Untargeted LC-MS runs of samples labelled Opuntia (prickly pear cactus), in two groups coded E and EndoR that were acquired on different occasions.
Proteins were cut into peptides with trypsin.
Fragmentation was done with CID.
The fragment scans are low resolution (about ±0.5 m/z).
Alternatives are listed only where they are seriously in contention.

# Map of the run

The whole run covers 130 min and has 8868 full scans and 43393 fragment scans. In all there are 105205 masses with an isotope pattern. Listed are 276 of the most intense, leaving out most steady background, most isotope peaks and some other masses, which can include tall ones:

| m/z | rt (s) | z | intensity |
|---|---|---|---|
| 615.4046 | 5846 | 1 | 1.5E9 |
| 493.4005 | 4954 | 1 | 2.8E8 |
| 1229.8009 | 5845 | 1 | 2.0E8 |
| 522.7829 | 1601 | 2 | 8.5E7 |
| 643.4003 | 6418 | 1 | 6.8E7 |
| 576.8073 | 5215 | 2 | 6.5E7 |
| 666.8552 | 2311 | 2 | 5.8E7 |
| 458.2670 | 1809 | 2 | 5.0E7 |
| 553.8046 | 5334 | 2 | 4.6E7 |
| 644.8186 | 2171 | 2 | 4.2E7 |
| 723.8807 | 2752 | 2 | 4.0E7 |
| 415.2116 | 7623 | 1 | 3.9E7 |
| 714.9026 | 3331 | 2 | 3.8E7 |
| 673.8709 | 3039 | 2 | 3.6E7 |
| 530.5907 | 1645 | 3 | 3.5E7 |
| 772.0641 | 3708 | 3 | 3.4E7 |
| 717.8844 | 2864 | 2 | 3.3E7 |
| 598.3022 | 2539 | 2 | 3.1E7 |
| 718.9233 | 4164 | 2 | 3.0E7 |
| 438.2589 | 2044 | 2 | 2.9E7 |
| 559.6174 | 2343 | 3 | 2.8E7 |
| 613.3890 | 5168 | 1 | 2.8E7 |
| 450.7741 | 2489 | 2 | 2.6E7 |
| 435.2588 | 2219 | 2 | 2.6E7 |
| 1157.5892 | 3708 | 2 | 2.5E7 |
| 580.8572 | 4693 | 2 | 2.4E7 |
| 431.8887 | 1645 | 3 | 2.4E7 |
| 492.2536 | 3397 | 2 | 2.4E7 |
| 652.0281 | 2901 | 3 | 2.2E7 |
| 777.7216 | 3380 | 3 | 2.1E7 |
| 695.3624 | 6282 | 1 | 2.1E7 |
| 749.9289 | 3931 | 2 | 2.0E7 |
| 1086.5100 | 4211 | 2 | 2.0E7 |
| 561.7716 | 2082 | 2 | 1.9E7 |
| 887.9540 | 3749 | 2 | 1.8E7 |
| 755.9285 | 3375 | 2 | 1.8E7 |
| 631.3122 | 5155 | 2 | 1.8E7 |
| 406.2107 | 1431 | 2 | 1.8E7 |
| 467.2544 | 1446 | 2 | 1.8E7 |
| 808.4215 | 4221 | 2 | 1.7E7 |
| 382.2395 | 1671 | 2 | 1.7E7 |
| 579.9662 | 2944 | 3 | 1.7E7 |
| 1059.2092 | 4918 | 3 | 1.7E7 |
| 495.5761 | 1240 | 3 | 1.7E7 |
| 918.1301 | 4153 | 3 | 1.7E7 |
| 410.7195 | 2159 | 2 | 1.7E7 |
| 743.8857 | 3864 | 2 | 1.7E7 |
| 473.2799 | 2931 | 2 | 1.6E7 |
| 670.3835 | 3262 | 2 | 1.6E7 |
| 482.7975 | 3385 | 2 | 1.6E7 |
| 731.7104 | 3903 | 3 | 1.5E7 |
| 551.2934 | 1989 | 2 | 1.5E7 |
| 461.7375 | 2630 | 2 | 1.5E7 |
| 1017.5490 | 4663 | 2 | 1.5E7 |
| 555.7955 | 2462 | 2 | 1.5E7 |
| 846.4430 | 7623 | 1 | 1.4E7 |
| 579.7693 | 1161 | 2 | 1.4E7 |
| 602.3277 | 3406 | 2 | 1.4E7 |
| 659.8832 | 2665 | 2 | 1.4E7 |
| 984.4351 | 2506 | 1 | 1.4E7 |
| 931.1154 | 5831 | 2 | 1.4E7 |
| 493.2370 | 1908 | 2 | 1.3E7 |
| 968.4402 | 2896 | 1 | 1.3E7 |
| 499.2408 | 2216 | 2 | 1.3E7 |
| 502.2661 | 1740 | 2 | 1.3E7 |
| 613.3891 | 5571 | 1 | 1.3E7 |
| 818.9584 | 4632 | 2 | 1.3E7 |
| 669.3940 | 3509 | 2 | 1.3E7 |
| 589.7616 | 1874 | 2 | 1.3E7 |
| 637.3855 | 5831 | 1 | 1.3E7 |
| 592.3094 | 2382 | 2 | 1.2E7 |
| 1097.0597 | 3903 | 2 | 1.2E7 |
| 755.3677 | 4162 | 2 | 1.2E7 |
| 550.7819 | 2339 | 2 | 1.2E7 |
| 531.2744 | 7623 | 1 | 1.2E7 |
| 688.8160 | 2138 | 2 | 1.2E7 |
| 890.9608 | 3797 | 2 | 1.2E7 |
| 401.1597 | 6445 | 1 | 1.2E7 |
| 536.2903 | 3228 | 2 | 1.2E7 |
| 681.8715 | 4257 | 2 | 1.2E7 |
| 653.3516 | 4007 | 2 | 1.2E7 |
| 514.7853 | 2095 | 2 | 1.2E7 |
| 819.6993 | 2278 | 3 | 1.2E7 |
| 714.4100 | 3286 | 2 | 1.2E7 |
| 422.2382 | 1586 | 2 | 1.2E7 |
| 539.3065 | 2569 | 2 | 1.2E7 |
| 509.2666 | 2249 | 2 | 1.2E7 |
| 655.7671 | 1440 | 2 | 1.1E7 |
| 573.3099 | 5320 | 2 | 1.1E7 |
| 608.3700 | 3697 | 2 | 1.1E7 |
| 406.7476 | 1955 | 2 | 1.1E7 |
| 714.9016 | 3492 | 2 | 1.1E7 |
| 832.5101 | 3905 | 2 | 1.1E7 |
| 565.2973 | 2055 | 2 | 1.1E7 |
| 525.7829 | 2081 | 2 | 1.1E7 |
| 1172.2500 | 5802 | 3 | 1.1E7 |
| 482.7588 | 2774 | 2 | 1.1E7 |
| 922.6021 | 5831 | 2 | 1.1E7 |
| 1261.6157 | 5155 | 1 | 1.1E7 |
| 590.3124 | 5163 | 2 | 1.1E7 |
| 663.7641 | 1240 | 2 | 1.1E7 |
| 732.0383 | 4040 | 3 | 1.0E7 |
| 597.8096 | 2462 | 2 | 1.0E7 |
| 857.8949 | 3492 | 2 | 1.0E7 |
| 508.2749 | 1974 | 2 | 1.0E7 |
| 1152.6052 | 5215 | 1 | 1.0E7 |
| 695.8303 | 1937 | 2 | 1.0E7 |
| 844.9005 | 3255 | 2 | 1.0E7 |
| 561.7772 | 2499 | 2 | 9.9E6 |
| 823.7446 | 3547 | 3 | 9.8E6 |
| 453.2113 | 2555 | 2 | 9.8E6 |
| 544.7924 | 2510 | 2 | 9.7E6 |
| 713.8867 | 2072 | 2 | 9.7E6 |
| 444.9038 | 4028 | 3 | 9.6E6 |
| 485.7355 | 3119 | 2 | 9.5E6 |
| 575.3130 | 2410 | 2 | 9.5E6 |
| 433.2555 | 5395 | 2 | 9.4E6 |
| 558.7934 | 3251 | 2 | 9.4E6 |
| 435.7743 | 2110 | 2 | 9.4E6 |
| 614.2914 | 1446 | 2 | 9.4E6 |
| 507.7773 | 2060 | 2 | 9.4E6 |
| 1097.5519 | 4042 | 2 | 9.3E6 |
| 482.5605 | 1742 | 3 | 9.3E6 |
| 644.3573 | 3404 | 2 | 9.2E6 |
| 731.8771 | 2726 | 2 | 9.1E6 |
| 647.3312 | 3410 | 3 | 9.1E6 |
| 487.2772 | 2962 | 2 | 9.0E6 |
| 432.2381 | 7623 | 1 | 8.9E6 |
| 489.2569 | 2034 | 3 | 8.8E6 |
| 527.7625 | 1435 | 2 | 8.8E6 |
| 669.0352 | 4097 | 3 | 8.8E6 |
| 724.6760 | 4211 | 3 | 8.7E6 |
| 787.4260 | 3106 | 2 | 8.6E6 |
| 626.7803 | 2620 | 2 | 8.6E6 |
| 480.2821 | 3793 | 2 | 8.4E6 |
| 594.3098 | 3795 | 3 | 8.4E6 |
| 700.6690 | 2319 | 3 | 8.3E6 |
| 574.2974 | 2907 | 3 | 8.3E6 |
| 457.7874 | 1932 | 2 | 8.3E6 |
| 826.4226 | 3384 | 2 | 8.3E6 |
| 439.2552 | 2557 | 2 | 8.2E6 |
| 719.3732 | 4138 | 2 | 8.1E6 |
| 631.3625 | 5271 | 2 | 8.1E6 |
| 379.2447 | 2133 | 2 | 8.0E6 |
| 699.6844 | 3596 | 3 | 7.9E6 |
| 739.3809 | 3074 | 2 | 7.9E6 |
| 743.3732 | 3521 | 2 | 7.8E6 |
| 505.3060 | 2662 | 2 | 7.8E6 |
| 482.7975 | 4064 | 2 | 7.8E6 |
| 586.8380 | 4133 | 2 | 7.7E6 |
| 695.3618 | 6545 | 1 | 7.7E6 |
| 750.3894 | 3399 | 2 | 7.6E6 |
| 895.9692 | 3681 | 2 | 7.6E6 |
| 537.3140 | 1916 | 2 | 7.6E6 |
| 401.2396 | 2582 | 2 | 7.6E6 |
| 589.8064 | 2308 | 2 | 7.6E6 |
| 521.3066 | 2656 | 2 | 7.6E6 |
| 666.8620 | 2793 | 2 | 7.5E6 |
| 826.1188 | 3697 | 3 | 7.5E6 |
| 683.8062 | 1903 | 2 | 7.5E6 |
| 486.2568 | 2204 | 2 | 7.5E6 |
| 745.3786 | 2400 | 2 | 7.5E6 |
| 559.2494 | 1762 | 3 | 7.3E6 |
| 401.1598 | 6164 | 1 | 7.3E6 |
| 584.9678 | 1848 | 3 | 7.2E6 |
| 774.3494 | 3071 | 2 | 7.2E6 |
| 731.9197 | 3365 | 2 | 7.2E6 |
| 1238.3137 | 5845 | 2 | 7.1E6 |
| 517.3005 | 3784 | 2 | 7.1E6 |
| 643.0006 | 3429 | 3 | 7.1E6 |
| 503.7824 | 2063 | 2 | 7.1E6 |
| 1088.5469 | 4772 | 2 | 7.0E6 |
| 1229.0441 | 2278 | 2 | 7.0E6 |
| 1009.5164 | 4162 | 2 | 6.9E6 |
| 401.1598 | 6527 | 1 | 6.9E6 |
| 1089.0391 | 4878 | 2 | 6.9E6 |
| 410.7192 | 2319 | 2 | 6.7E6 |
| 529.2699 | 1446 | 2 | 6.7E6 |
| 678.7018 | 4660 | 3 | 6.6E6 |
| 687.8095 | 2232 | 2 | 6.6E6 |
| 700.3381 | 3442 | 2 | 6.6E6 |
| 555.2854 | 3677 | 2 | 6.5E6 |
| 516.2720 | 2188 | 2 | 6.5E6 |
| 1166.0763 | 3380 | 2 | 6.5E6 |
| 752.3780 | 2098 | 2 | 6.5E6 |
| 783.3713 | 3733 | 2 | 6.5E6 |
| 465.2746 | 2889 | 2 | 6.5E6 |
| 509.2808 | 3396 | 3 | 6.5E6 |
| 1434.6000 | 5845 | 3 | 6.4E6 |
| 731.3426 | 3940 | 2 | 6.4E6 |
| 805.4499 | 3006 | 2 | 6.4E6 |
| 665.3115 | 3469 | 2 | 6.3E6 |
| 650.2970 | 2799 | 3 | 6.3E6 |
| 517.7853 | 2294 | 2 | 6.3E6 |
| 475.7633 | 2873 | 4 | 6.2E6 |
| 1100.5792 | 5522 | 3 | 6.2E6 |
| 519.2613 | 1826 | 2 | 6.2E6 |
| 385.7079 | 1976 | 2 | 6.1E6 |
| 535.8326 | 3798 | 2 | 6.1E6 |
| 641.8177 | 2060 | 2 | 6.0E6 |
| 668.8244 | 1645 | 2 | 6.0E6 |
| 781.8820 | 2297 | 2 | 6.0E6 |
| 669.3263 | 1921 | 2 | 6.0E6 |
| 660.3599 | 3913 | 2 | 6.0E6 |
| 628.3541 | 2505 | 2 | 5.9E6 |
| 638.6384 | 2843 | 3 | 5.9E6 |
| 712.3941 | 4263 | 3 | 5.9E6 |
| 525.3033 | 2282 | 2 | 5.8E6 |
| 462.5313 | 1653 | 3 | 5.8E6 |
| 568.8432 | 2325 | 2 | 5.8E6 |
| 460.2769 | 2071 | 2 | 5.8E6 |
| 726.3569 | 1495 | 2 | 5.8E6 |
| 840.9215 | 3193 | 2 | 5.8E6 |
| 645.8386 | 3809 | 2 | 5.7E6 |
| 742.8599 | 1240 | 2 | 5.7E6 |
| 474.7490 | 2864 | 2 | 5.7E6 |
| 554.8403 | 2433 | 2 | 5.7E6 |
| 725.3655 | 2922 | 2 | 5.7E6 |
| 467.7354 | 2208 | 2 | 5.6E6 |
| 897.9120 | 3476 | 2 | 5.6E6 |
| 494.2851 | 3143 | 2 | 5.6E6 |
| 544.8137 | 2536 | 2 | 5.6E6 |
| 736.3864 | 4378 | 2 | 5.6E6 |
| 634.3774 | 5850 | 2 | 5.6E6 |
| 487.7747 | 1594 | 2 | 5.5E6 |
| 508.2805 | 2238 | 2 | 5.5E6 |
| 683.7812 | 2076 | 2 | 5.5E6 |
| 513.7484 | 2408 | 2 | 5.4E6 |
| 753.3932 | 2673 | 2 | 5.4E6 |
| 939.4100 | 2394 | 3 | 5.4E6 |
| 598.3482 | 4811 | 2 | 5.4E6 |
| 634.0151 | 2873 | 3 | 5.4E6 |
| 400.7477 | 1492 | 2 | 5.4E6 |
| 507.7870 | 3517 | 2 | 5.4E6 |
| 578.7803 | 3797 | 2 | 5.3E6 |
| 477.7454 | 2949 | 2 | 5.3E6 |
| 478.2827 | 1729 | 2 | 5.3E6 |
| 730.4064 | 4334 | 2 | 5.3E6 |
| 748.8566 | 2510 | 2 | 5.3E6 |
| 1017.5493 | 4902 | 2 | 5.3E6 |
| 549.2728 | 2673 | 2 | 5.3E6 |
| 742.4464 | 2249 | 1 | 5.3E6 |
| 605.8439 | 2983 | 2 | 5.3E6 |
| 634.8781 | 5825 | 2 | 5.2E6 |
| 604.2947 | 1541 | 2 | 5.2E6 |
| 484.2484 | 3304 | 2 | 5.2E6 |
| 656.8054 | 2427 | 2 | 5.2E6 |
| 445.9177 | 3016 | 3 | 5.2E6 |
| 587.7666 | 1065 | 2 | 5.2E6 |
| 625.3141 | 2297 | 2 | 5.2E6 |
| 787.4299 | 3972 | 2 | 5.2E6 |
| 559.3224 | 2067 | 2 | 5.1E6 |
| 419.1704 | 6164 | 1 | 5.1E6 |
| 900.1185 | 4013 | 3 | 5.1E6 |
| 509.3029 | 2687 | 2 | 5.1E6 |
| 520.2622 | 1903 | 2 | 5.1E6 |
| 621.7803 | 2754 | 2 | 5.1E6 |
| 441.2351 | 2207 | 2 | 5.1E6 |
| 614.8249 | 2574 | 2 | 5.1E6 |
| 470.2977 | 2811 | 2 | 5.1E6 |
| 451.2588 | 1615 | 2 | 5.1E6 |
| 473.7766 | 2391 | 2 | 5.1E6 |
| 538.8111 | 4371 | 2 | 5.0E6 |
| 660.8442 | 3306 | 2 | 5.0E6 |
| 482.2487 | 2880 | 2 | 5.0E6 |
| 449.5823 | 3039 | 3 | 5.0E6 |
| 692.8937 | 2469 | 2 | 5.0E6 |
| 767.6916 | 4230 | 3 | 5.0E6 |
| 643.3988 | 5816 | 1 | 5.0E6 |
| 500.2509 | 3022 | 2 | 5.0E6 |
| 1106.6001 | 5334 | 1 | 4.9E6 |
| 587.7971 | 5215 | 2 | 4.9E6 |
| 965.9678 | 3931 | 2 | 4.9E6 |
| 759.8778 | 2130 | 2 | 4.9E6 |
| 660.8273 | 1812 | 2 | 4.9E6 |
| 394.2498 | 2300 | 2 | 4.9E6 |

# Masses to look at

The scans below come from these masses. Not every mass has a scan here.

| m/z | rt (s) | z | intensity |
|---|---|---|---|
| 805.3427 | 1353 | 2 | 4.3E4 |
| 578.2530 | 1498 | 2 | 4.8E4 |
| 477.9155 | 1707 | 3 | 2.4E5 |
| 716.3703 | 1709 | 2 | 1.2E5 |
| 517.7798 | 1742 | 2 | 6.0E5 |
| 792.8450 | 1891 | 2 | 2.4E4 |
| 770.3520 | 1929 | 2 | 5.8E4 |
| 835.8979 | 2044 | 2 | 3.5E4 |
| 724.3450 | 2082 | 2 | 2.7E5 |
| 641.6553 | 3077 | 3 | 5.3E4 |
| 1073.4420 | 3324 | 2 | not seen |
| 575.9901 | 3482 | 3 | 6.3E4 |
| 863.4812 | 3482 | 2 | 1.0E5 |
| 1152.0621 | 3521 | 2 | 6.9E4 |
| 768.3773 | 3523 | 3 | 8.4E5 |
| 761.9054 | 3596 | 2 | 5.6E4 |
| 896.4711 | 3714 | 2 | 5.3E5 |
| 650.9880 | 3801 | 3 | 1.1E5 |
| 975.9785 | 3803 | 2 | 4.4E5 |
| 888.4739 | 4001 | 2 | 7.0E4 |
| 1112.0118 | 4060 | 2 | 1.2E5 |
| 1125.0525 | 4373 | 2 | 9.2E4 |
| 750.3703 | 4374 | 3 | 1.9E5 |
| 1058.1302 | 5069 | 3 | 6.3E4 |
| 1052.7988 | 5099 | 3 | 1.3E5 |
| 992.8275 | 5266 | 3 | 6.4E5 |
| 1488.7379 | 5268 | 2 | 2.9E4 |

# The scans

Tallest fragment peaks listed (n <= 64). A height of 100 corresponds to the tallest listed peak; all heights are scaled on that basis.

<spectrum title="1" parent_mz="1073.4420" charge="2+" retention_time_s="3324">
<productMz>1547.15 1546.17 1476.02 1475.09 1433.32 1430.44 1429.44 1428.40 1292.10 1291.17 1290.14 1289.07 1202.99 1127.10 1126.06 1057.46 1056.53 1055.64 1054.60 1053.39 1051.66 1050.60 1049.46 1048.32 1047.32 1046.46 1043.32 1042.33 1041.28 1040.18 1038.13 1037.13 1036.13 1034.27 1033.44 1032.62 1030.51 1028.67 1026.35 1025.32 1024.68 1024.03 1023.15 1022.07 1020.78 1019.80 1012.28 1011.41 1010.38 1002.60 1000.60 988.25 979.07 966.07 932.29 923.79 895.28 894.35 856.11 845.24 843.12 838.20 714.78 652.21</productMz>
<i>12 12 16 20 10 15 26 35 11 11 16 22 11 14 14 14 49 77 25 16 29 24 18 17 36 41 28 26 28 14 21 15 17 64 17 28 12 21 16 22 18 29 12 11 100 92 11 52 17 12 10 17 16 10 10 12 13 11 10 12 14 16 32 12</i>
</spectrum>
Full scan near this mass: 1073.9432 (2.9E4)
Candidate peptides:
  EEVIQAWYM(+15.99)DDSDEDQR isolated at M+1 (0.60)
What each peak is:
  979.07 y8
  1126.06 y9 +M(+15.99)
  1289.07 y10 +Y
  1475.09 y11 +W
  1546.17 y12 +A
  894.35 y14++ +IQ
  856.11 b7
  838.20 b7-H2O
  1290.14 y10 isotope
  1476.02 y11 isotope
  1547.15 y12 isotope

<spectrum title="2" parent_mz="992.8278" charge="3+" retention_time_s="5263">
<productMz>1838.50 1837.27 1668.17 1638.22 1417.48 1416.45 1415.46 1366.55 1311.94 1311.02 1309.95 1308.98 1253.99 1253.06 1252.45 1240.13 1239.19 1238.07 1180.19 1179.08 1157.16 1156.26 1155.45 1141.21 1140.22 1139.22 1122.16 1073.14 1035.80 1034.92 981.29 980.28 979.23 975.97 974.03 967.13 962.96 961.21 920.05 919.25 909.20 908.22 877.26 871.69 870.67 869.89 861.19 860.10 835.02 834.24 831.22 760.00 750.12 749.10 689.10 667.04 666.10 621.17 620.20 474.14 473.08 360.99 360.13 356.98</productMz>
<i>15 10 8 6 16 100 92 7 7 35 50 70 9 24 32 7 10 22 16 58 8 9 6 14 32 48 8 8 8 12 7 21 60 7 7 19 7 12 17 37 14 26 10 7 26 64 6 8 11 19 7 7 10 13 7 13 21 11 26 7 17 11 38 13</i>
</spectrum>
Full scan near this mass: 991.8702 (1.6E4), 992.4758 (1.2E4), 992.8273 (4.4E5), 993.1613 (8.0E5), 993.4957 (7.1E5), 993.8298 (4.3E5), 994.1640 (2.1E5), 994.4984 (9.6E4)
Candidate peptides:
  AGEVPLVGNAAPDFEAEAVFDQEFINVK (0.90)
What each peak is:
  360.13 y3 +NVK
  473.08 y4 +I
  620.20 y5 +F
  749.10 y6 +E
  877.26 y7 +Q
  1139.22 y9 +FD
  1034.92 y18++
  1156.26 y21++ +GNA
  356.98 b4
  666.10 b7 +PLV
  908.22 b10 +GNA
  979.23 b11 +A
  834.24 b17++
  869.89 b18++ +A
  919.25 b19++ +V
  1179.08 b23++
  1252.45 b24++ +F
  1308.98 b25++ +I
  1366.55 b26++ +N
  1415.46 b27++ +V
  860.10 y7-NH3
  961.21 b11-H2O
  360.99 y3 isotope
  474.14 y4 isotope
  621.17 y5 isotope
  909.20 b10 isotope
  980.28 b11 isotope
  1140.22 y9 isotope

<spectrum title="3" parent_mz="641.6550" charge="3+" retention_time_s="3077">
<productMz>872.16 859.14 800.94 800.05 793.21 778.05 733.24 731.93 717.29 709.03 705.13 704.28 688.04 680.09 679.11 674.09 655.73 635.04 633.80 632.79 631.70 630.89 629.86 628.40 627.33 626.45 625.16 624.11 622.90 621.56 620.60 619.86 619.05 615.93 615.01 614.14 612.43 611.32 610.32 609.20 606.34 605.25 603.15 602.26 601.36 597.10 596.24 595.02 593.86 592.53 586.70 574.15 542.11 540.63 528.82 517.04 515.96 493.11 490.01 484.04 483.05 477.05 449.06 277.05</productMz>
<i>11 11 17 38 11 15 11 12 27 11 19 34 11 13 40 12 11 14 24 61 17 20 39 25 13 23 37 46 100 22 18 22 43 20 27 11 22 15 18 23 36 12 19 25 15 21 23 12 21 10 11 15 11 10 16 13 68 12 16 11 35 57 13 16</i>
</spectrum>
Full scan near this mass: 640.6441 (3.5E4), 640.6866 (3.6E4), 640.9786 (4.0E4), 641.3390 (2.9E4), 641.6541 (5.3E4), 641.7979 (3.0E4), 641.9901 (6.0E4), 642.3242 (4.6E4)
Candidate peptides:
  VYGAVLENPSDVYPNASK (0.90)
What each peak is:
  679.11 y6
  596.24 y11++
  717.29 y13++ +LE
  515.96 b10++
  622.90 b12++ +DV
  704.28 b13++ +Y
  680.09 y6 isotope

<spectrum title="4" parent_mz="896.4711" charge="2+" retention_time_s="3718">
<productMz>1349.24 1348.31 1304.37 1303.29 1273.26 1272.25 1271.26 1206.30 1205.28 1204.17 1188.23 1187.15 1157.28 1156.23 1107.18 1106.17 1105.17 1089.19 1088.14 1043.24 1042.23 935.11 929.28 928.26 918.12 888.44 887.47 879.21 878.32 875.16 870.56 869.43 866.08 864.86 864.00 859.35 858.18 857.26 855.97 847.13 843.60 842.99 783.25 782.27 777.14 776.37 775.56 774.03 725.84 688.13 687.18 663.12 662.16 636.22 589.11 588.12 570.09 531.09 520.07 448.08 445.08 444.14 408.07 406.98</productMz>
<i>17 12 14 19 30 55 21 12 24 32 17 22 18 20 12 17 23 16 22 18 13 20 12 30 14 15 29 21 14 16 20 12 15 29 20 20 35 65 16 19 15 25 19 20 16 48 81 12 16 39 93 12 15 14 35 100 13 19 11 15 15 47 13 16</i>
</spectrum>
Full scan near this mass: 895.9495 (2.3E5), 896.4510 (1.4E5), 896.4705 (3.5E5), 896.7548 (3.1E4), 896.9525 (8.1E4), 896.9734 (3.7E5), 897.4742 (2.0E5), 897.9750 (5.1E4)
Candidate peptides:
  LDIM(+15.99)FNNAGIVGSPVTK (0.99)
What each peak is:
  444.14 y4
  531.09 y5 +S
  588.12 y6 +G
  687.18 y7 +V
  857.26 y9 +GI
  928.26 y10 +A
  1042.23 y11 +N
  1156.23 y12 +N
  1303.29 y13 +F
  725.84 y14++ +M(+15.99)
  636.22 b5
  864.00 b7 +NN
  935.11 b8 +A
  1105.17 b10 +GI
  1204.17 b11 +V
  1348.31 b13 +GS
  847.13 b7-NH3
  918.12 b8-NH3
  782.27 y15++ or y8-H2O
  887.47 prec-H2O++
  445.08 y4 isotope
  589.11 y6 isotope
  688.13 y7 isotope
  858.18 y9 isotope
  929.28 y10 isotope
  1106.17 b10 isotope
  1157.28 y12 isotope
  1205.28 b11 isotope
  1304.37 y13 isotope

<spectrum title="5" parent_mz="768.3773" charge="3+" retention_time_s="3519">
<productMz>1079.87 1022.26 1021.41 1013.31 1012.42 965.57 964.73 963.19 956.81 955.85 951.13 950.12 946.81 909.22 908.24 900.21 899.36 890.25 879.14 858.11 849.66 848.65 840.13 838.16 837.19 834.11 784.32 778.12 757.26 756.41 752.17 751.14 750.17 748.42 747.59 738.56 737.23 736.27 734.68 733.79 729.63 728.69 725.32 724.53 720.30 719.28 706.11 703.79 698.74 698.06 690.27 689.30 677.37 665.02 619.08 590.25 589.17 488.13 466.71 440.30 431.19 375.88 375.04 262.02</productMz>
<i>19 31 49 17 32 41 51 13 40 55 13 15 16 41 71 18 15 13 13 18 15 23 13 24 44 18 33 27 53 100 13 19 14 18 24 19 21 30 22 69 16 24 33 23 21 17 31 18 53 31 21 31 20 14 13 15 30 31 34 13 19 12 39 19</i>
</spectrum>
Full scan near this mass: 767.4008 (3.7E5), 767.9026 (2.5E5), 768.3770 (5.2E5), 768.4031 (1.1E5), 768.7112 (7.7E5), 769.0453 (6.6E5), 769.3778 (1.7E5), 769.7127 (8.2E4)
Candidate peptides:
  HAGDLGNITAGDDGTATFTIIDK (0.99)
What each peak is:
  262.02 y2 +DK
  375.04 y3 +I
  488.13 y4 +I
  589.17 y5 +T
  736.27 y6 +F
  837.19 y7 +T
  677.37 y13++
  665.02 b7
  778.12 b8 +I
  879.14 b9 +T
  440.30 b9++
  619.08 b13++
  698.74 b15++ +GT
  733.79 b16++ +A
  784.32 b17++ +T
  964.73 b20++ +FTI
  1021.41 b21++ +I
  719.28 y6-NH3
  703.79 y14-H2O++
  689.30 b15-H2O++
  899.36 b19-H2O++
  908.24 b19++ or y8
  375.88 y3 isotope
  590.25 y5 isotope
  838.16 y7 isotope

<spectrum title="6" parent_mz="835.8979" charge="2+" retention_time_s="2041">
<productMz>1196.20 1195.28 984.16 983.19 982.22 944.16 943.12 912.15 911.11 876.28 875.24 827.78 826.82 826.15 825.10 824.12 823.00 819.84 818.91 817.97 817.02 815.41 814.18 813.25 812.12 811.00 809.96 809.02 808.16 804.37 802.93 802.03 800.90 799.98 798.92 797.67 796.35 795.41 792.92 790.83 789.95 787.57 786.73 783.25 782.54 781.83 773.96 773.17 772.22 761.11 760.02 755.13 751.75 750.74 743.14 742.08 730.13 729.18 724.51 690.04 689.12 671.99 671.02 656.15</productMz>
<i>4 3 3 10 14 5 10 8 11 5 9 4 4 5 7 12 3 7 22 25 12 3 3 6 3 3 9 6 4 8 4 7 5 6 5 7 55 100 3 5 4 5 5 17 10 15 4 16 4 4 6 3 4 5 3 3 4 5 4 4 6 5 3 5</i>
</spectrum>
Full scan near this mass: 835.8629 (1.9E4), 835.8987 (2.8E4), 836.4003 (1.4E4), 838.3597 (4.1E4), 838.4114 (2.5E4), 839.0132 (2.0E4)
Candidate peptides:
  SSDSVNVASPSSSGYVK (0.45)
What each peak is:
  824.12 y8
  911.11 y9 +S
  982.22 y10 +A
  1195.28 y12 +NV
  689.12 b7
  760.02 b8 +A
  783.25 y16-H2O++
  671.02 b7-H2O
  671.99 b7-NH3
  742.08 b8-H2O
  743.14 b8-NH3
  825.10 y8 isotope
  912.15 y9 isotope
  983.19 y10 isotope

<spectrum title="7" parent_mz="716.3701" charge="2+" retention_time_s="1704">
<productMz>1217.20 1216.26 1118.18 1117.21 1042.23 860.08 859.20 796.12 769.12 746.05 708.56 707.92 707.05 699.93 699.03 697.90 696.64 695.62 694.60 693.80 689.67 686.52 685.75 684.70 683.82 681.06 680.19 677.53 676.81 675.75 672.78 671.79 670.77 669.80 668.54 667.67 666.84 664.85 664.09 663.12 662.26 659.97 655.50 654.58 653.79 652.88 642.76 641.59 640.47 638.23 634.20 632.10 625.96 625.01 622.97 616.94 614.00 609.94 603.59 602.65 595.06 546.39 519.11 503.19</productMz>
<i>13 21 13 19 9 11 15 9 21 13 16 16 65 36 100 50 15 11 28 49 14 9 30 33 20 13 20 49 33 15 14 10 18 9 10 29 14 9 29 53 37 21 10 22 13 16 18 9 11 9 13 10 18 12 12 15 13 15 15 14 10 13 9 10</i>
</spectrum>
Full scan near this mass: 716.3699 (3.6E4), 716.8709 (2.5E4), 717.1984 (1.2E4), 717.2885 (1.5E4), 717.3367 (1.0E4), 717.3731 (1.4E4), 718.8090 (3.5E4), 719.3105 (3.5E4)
Candidate peptides:
  SKVEELNLEENK (0.99)
What each peak is:
  519.11 y4
  707.05 prec-H2O++

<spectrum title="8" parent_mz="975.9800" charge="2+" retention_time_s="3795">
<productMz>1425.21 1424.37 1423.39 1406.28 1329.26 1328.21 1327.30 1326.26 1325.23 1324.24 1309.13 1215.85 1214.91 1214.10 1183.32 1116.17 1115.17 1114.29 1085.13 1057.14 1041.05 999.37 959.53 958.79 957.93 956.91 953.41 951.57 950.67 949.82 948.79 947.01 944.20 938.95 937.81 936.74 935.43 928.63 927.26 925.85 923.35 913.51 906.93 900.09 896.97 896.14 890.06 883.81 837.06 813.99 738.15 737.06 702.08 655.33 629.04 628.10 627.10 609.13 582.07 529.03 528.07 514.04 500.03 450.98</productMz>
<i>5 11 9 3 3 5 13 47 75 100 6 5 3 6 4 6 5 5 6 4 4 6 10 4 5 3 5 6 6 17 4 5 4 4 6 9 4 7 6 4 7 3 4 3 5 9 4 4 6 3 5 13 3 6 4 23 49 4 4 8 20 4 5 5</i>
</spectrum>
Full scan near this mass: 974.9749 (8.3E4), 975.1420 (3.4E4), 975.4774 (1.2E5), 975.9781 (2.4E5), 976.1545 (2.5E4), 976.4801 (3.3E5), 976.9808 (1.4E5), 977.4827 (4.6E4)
Candidate peptides:
  ADIEVIPVDYVNTAM(+15.99)ER (0.90)
What each peak is:
  450.98 y3 +M(+15.99)ER
  737.06 y6 +NTA
  999.37 y8 +YV
  1114.29 y9 +D
  1423.39 y12 +IPV
  528.07 b5
  529.03 b5 isotope

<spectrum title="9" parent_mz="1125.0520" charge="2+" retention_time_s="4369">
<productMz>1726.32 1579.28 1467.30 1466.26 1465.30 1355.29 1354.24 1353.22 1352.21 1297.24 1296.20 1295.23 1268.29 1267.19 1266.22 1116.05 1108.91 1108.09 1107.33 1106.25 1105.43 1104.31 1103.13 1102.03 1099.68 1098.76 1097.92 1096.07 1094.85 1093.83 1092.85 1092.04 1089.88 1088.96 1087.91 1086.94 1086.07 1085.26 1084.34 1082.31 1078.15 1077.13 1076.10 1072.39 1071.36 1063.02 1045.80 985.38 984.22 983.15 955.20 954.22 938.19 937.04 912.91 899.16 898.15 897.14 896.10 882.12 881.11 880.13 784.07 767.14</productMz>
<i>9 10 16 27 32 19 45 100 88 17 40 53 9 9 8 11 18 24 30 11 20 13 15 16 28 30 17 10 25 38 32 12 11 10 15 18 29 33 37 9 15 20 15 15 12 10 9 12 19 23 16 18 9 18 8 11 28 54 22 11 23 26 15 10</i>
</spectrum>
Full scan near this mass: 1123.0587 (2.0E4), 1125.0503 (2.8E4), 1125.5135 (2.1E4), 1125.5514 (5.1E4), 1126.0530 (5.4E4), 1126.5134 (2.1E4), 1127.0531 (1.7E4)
Candidate peptides:
  YFNVM(+15.99)ILGPSQSPYEGGVFK (0.90)
What each peak is:
  896.10 y8
  983.15 y9 +S
  1295.23 y12 +PSQ
  1352.21 y13 +G
  1465.30 y14 +L
  784.07 b6
  897.14 b7 +L
  954.22 b8 +G
  1266.22 b11 +PSQ
  1353.22 b12 +S
  880.13 b7-NH3
  937.04 b8-NH3
  898.15 b7 isotope
  938.19 b8-NH3 isotope
  1296.20 y12 isotope
  1354.24 b12 isotope
  1466.26 y14 isotope

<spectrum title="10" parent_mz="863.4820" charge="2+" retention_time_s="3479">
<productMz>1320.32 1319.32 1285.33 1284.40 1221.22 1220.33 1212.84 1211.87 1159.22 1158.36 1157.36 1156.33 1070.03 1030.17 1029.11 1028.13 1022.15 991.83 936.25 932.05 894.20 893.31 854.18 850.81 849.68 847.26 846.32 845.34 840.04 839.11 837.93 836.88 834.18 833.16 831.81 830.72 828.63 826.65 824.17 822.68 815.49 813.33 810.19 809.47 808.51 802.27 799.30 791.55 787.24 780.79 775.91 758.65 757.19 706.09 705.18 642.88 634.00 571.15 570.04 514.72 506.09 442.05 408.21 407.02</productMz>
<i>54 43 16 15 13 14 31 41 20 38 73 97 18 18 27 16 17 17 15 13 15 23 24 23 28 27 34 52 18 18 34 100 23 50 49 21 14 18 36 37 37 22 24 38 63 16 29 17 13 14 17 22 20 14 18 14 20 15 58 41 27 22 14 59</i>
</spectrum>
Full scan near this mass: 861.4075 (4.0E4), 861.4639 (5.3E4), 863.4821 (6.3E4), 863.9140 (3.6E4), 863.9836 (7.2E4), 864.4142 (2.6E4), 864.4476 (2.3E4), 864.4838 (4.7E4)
Candidate peptides:
  AADLAQPLIQAQVPYK (0.99)
What each peak is:
  407.02 y3 +PYK
  506.09 y4 +V
  634.00 y5 +Q
  705.18 y6 +A
  833.16 y7 +Q
  1156.33 y10 +PLI
  1284.40 y11 +Q
  642.88 y11++
  442.05 b5
  570.04 b6 +Q
  893.31 b9 +PLI
  1220.33 b12 +QAQ
  854.18 prec-H2O++
  408.21 y3 isotope
  571.15 b6 isotope
  834.18 y7 isotope
  894.20 b9 isotope
  1157.36 y10 isotope
  1221.22 b12 isotope

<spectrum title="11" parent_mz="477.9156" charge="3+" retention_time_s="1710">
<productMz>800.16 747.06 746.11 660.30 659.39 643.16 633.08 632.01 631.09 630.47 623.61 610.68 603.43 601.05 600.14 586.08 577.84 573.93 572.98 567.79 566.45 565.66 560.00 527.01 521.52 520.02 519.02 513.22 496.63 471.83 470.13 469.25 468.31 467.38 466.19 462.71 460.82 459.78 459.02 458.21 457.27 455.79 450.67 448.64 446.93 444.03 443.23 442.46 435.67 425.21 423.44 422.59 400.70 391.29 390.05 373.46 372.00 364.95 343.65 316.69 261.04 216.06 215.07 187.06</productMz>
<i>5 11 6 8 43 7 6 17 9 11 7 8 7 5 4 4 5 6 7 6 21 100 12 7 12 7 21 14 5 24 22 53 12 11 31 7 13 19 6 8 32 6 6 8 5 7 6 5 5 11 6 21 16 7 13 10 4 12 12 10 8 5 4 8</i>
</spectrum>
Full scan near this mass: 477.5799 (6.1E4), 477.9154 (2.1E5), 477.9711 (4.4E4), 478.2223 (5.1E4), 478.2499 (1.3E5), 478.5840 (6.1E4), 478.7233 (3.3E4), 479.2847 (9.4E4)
Candidate peptides:
  SKVEELNLEENK (0.99)
What each peak is:
  261.04 y2 +NK
  390.05 y3 +E
  519.02 y4 +E
  632.01 y5 +L
  316.69 y5++
  746.11 y6 +N
  373.46 y6++
  216.06 b2 +SK
  444.03 b4 +VE
  572.98 b5 +E
  343.65 b6++ +L
  800.16 b7 +N
  400.70 b7++
  457.27 b8++ +L
  521.52 b9++ +E
  586.08 b10++ +E
  643.16 b11++ +N
  372.00 y3-H2O
  471.83 prec-H2O+++
  520.02 y4 isotope
  633.08 y5 isotope

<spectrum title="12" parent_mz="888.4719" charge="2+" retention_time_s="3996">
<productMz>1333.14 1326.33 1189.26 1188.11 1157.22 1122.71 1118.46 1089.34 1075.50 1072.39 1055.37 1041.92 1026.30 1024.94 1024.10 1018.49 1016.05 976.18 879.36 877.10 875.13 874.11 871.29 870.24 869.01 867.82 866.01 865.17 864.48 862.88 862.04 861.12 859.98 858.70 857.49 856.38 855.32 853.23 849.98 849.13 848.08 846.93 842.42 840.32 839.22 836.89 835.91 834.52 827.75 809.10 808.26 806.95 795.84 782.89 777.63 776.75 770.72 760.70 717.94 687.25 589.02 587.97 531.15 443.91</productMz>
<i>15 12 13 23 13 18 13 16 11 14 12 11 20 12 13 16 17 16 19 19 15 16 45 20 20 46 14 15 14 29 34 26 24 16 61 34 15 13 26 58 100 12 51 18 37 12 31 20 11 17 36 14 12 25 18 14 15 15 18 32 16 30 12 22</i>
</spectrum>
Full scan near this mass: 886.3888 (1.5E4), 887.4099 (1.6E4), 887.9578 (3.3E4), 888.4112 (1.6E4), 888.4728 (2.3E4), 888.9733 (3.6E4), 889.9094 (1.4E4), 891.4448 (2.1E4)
Relative to scan 4, the neutral mass is about 16.00 Da lighter. Shared peaks include scan 4's y4, y5, y6, y7 and y9. Shifted by that mass: that scan's b7 to 848.08, b10 to 1089.34.
Candidate peptides:
  LDIMFNNAGIVGSPVTK (0.98)
What each peak is:
  443.91 y4
  531.15 y5 +S
  587.97 y6 +G
  687.25 y7 +V
  857.49 y9 +GI
  848.08 b7
  976.18 b9 +AG
  1089.34 b10 +I
  879.36 prec-H2O++
  589.02 y6 isotope
  849.13 b7 isotope

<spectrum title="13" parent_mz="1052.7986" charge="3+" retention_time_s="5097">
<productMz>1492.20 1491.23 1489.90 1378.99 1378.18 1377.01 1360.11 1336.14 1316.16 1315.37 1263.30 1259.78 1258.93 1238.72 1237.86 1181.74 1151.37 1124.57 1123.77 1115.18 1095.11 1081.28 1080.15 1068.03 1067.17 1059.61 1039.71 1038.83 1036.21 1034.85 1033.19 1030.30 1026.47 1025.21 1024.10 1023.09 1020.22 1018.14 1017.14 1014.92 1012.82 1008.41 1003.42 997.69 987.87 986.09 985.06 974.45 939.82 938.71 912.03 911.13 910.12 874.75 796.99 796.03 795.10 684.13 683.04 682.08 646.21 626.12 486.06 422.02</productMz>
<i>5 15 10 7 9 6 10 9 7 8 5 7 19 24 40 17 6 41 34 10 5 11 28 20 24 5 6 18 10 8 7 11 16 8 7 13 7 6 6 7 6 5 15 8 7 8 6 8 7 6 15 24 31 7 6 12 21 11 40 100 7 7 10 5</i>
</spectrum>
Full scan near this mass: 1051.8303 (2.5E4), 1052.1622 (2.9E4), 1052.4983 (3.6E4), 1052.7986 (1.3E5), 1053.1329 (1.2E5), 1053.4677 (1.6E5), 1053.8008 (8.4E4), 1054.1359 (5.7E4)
Candidate peptides:
  QEVEC(+57.02)PDDQYILDAAEEAGIDLPYSC(+57.02)R (0.90)
What each peak is:
  422.02 y3 +SC(+57.02)R
  682.08 y5 +PY
  795.10 y6 +L
  910.12 y7 +D
  1080.15 y9 +GI
  1151.37 y10 +A
  1336.14 y23++
  486.06 b4
  1003.42 b17++
  1038.83 b18++ +A
  1067.17 b19++ +G
  1123.77 b20++ +I
  1181.74 b21++ +D
  1237.86 b22++ +L
  1491.23 b26++
  1263.30 y11-NH3
  683.04 y5 isotope
  796.03 y6 isotope
  1081.28 y9 isotope

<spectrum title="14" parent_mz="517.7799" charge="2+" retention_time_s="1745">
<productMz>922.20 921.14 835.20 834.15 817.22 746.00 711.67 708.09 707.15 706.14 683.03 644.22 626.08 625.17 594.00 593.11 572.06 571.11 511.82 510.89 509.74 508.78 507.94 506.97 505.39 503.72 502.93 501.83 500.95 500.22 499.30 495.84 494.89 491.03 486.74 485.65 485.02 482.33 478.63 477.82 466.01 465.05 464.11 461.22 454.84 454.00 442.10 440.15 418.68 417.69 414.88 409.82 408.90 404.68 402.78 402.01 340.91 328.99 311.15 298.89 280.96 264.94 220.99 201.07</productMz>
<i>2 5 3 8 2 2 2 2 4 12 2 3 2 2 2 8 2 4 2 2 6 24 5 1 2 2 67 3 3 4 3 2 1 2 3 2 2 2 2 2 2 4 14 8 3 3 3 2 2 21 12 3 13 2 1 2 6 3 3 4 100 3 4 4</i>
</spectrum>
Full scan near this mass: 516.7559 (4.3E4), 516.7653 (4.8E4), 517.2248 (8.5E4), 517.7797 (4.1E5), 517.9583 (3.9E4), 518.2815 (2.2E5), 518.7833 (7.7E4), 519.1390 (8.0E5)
Candidate peptides:
  ISQLEPGYK (0.98)
What each peak is:
  464.11 y4
  593.11 y5 +E
  706.14 y6 +L
  834.15 y7 +Q
  417.69 y7++
  201.07 b2 +IS
  328.99 b3 +Q
  442.10 b4 +L
  571.11 b5 +E
  311.15 b3-H2O
  508.78 prec-H2O++
  465.05 y4 isotope
  572.06 b5 isotope
  594.00 y5 isotope
  835.20 y7 isotope

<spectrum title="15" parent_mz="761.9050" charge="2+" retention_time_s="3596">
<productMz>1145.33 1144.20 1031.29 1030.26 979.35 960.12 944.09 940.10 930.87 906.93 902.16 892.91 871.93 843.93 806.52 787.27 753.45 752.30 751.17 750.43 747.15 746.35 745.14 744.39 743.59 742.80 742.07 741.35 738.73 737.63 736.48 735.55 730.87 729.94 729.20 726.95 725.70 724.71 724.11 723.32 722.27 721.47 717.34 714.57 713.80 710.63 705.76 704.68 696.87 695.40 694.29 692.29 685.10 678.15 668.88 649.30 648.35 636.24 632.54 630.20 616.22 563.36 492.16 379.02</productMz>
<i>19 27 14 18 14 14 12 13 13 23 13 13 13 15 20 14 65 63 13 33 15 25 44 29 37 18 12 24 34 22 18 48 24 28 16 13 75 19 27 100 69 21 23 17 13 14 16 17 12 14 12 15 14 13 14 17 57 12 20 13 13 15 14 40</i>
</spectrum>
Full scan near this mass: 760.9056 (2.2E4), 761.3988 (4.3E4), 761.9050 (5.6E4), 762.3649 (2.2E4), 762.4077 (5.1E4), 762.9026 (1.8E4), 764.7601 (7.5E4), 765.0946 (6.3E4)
Candidate peptides:
  NAAVLYEQAAIGFR (0.90)
What each peak is:
  379.02 y3 +GFR
  492.16 y4 +I
  563.36 y5 +A
  616.22 y6-H2O

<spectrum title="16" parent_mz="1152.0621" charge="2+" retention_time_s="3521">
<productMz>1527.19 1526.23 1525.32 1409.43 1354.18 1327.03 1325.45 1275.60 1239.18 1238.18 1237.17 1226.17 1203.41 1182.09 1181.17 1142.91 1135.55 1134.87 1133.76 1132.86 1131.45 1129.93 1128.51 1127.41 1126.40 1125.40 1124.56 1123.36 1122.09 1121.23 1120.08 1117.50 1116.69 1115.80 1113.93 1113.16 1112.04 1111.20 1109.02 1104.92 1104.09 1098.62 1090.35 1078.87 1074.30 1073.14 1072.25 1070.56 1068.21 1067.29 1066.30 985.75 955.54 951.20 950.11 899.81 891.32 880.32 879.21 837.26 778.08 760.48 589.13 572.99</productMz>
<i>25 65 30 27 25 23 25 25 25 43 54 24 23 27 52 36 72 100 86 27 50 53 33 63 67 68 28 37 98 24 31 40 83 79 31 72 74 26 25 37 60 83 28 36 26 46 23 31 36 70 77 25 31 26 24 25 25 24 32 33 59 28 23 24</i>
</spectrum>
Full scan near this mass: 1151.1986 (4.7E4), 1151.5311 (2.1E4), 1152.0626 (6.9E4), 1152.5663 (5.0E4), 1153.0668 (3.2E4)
Same neutral mass as scan 5, in a different charge state and at about the same time. The peaks in common include scan 5's b8, b9, y5 and y7.
Candidate peptides:
  HAGDLGNITAGDDGTATFTIIDK (0.90)
What each peak is:
  589.13 y5
  837.26 y7 +TF
  1066.30 y10 +GTA
  1181.17 y11 +D
  1525.32 y15
  778.08 b8
  879.21 b9 +T
  950.11 b10 +A
  1122.09 b12 +GD
  1237.17 b13 +D
  891.32 y8-NH3
  1142.91 prec-H2O++
  1182.09 y11 isotope
  1238.18 b13 isotope

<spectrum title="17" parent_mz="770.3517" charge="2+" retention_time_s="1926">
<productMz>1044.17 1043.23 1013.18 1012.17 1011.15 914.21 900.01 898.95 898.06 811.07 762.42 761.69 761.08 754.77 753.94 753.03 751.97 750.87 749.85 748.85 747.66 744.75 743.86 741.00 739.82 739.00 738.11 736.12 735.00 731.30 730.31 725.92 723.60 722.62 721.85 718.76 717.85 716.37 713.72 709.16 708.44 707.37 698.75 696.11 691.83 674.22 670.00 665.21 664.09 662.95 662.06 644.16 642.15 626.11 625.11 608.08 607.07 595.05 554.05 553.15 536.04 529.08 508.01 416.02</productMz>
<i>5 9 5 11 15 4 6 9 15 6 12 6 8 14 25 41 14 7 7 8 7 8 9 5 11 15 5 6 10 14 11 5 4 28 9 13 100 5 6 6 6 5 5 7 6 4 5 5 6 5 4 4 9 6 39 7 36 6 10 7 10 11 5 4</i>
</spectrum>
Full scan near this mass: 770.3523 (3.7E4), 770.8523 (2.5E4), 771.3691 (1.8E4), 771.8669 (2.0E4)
Candidate peptides:
  TDQAILSDTSDM(+15.99)AR (0.99)
What each peak is:
  508.01 y4
  595.05 y5 +S
  696.11 y6 +T
  811.07 y7 +D
  898.06 y8 +S
  1011.15 y9 +L
  416.02 b4
  529.08 b5 +I
  642.15 b6 +L
  625.11 b6-NH3
  626.11 b6-NH3 isotope
  898.95 y8 isotope
  1012.17 y9 isotope

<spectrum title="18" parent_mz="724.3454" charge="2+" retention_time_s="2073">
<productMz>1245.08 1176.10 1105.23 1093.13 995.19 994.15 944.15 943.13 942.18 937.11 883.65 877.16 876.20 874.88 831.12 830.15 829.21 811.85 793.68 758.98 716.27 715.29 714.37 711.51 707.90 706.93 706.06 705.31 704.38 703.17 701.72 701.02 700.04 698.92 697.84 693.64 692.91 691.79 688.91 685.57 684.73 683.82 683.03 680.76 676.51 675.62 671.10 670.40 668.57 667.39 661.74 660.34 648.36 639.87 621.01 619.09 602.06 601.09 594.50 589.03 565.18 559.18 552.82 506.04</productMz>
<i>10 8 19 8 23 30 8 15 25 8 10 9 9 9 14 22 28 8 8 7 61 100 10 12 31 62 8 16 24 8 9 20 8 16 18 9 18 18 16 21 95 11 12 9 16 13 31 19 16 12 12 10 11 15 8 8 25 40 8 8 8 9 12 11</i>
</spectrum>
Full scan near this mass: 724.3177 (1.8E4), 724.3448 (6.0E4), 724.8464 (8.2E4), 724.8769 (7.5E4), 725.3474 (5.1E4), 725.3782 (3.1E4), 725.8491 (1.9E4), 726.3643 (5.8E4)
Candidate peptides:
  SPSAYLNNPAEER (0.99)
What each peak is:
  601.09 y5
  829.21 y7 +NN
  942.18 y8 +L
  1105.23 y9 +Y
  680.76 y12++ +PSA
  506.04 b5
  619.09 b6 +L
  943.13 y8 isotope

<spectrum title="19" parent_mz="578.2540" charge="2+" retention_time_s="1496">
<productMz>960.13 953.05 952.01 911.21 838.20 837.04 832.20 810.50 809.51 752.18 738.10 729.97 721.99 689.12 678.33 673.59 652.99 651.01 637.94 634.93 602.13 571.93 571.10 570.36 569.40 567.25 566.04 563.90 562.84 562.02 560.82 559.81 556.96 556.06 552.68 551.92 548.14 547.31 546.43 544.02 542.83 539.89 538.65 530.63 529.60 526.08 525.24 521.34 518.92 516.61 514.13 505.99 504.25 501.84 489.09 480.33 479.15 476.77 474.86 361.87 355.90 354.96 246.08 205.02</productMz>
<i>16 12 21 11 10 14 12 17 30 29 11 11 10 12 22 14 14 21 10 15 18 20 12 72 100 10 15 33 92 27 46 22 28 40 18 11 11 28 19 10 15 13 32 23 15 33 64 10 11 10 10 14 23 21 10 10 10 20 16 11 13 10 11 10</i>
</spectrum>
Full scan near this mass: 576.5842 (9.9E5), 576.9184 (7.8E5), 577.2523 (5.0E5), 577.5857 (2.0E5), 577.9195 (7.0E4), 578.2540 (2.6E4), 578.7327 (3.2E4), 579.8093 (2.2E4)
Candidate peptides: unknown

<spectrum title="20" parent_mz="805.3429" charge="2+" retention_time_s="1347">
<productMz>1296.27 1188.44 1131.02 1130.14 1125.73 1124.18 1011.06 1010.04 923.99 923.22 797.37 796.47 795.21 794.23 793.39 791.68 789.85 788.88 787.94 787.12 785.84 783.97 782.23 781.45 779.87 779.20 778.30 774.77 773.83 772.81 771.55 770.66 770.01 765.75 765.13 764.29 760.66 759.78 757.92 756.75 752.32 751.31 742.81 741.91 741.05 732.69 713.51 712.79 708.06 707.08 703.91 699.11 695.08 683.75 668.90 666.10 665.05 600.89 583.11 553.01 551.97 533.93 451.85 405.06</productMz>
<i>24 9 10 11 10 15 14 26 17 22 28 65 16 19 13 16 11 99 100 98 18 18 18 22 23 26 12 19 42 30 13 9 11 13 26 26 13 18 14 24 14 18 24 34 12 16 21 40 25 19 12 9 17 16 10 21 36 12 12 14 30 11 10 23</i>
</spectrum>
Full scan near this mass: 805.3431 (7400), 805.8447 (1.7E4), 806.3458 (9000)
Candidate peptides:
  GQEGNNSEELM(+15.99)ETR (0.99)
What each peak is:
  405.06 y3 +ETR
  551.97 y4 +M(+15.99)
  665.05 y5 +L
  794.23 y6 +E
  923.22 y7 +E
  1010.04 y8 +S
  1124.18 y9 +N
  712.79 y12++ +EGN
  583.11 b6-NH3
  796.47 prec-H2O++
  553.01 y4 isotope
  666.10 y5 isotope
  1011.06 y8 isotope

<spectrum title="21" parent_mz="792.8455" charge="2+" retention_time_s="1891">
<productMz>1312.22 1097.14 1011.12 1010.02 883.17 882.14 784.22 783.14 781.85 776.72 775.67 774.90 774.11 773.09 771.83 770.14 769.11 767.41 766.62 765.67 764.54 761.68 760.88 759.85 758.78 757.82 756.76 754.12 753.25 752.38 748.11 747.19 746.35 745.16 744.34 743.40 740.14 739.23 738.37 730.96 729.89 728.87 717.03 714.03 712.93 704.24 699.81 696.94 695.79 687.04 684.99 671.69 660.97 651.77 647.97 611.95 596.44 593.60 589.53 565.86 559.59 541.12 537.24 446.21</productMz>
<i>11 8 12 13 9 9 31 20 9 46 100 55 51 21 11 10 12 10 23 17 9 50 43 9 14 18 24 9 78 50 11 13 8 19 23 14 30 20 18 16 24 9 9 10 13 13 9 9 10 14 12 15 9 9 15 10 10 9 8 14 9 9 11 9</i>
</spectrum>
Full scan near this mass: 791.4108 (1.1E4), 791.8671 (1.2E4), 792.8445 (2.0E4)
Candidate peptides:
  LC(+57.02)TEAQEC(+57.02)M(+15.99)LTGR (0.90)
What each peak is:
  446.21 y4
  753.25 y6 +C(+57.02)M(+15.99)
  784.22 prec-H2O++
  754.12 y6 isotope

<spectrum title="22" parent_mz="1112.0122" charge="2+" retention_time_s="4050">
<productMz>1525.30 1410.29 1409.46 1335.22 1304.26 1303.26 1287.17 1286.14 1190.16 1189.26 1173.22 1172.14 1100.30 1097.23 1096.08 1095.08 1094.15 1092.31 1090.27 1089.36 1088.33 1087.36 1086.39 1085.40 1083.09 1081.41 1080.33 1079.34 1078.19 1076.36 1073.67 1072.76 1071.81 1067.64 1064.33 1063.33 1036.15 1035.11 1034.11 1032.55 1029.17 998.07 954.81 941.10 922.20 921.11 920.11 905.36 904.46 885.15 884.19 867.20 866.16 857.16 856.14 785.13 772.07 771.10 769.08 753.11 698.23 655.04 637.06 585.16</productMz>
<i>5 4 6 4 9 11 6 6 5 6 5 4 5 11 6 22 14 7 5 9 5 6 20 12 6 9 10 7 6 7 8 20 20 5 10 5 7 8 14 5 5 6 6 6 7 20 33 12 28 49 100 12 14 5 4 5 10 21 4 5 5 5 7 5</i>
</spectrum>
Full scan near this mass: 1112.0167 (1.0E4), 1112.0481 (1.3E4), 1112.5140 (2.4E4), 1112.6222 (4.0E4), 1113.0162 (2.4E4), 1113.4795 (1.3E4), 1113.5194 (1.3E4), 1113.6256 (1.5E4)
Candidate peptides:
  SAALIGDFNNWNPDADVM(+15.99)TR (0.90)
What each peak is:
  637.06 y5
  920.11 y8 +PDA
  1034.11 y9 +N
  884.19 y15++
  1189.26 b11
  1303.26 b12 +N
  1172.14 b11-NH3
  921.11 y8 isotope
  1035.11 y9 isotope
  1190.16 b11 isotope
  1304.26 b12 isotope

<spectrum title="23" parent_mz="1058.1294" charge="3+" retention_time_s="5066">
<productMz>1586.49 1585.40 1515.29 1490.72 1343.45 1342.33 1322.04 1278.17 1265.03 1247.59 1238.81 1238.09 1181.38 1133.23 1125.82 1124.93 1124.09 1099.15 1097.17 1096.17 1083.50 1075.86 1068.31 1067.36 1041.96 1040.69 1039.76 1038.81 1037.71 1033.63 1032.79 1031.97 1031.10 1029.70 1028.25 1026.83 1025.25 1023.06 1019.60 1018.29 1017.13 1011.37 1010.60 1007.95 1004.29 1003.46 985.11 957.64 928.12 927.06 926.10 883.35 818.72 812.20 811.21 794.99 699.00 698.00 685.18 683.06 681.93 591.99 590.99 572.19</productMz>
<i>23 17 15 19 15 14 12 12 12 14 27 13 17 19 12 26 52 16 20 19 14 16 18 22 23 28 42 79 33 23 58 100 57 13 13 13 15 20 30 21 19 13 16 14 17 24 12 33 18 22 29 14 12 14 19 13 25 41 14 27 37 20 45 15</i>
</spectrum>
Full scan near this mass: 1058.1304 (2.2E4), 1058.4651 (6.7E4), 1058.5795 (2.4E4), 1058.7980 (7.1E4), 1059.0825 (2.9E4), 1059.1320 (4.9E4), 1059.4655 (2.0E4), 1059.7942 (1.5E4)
Candidate peptides:
  QEVEC(+57.02)PDDQYILDAAEEAGIDLP(+15.99)YSC(+57.02)R (0.35)
What each peak is:
  698.00 y5
  811.21 y6 +L
  926.10 y7 +D
  1096.17 y9 +GI
  1003.46 b17++
  1038.81 b18++ +A
  1067.36 b19++ +G
  1124.09 b20++ +I
  1181.38 b21++ +D
  1238.09 b22++ +L
  927.06 y7 isotope

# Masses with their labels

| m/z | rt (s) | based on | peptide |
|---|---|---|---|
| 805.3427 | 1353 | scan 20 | GQEGNNSEELM(+15.99)ETR |
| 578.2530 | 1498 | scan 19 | unassigned |
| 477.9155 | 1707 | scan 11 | SKVEELNLEENK |
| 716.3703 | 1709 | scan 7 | SKVEELNLEENK |
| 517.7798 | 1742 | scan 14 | ISQLEPGYK |
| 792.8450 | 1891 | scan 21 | LC(+57.02)TEAQEC(+57.02)M(+15.99)LTGR |
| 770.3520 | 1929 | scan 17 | TDQAILSDTSDM(+15.99)AR |
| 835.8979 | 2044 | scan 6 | SSDSVNVASPSSSGYVK (only a guess) |
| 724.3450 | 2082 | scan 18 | SPSAYLNNPAEER |
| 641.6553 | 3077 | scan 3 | VYGAVLENPSDVYPNASK |
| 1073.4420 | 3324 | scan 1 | EEVIQAWYM(+15.99)DDSDEDQR isolated at M+1 (uncertain) |
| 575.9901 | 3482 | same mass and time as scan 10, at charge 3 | AADLAQPLIQAQVPYK |
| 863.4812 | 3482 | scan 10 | AADLAQPLIQAQVPYK |
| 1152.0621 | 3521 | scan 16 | HAGDLGNITAGDDGTATFTIIDK |
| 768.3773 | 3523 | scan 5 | HAGDLGNITAGDDGTATFTIIDK |
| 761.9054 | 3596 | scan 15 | NAAVLYEQAAIGFR |
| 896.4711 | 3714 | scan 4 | LDIM(+15.99)FNNAGIVGSPVTK |
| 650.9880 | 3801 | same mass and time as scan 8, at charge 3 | ADIEVIPVDYVNTAM(+15.99)ER |
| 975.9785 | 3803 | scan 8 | ADIEVIPVDYVNTAM(+15.99)ER |
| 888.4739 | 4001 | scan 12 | LDIMFNNAGIVGSPVTK |
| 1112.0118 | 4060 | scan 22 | SAALIGDFNNWNPDADVM(+15.99)TR |
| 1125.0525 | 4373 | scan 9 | YFNVM(+15.99)ILGPSQSPYEGGVFK |
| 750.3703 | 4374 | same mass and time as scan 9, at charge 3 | YFNVM(+15.99)ILGPSQSPYEGGVFK |
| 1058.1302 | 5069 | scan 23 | QEVEC(+57.02)PDDQYILDAAEEAGIDLP(+15.99)YSC(+57.02)R (only a guess) |
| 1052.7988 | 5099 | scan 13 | QEVEC(+57.02)PDDQYILDAAEEAGIDLPYSC(+57.02)R |
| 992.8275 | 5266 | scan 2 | AGEVPLVGNAAPDFEAEAVFDQEFINVK |
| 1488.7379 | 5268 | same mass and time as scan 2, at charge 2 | AGEVPLVGNAAPDFEAEAVFDQEFINVK |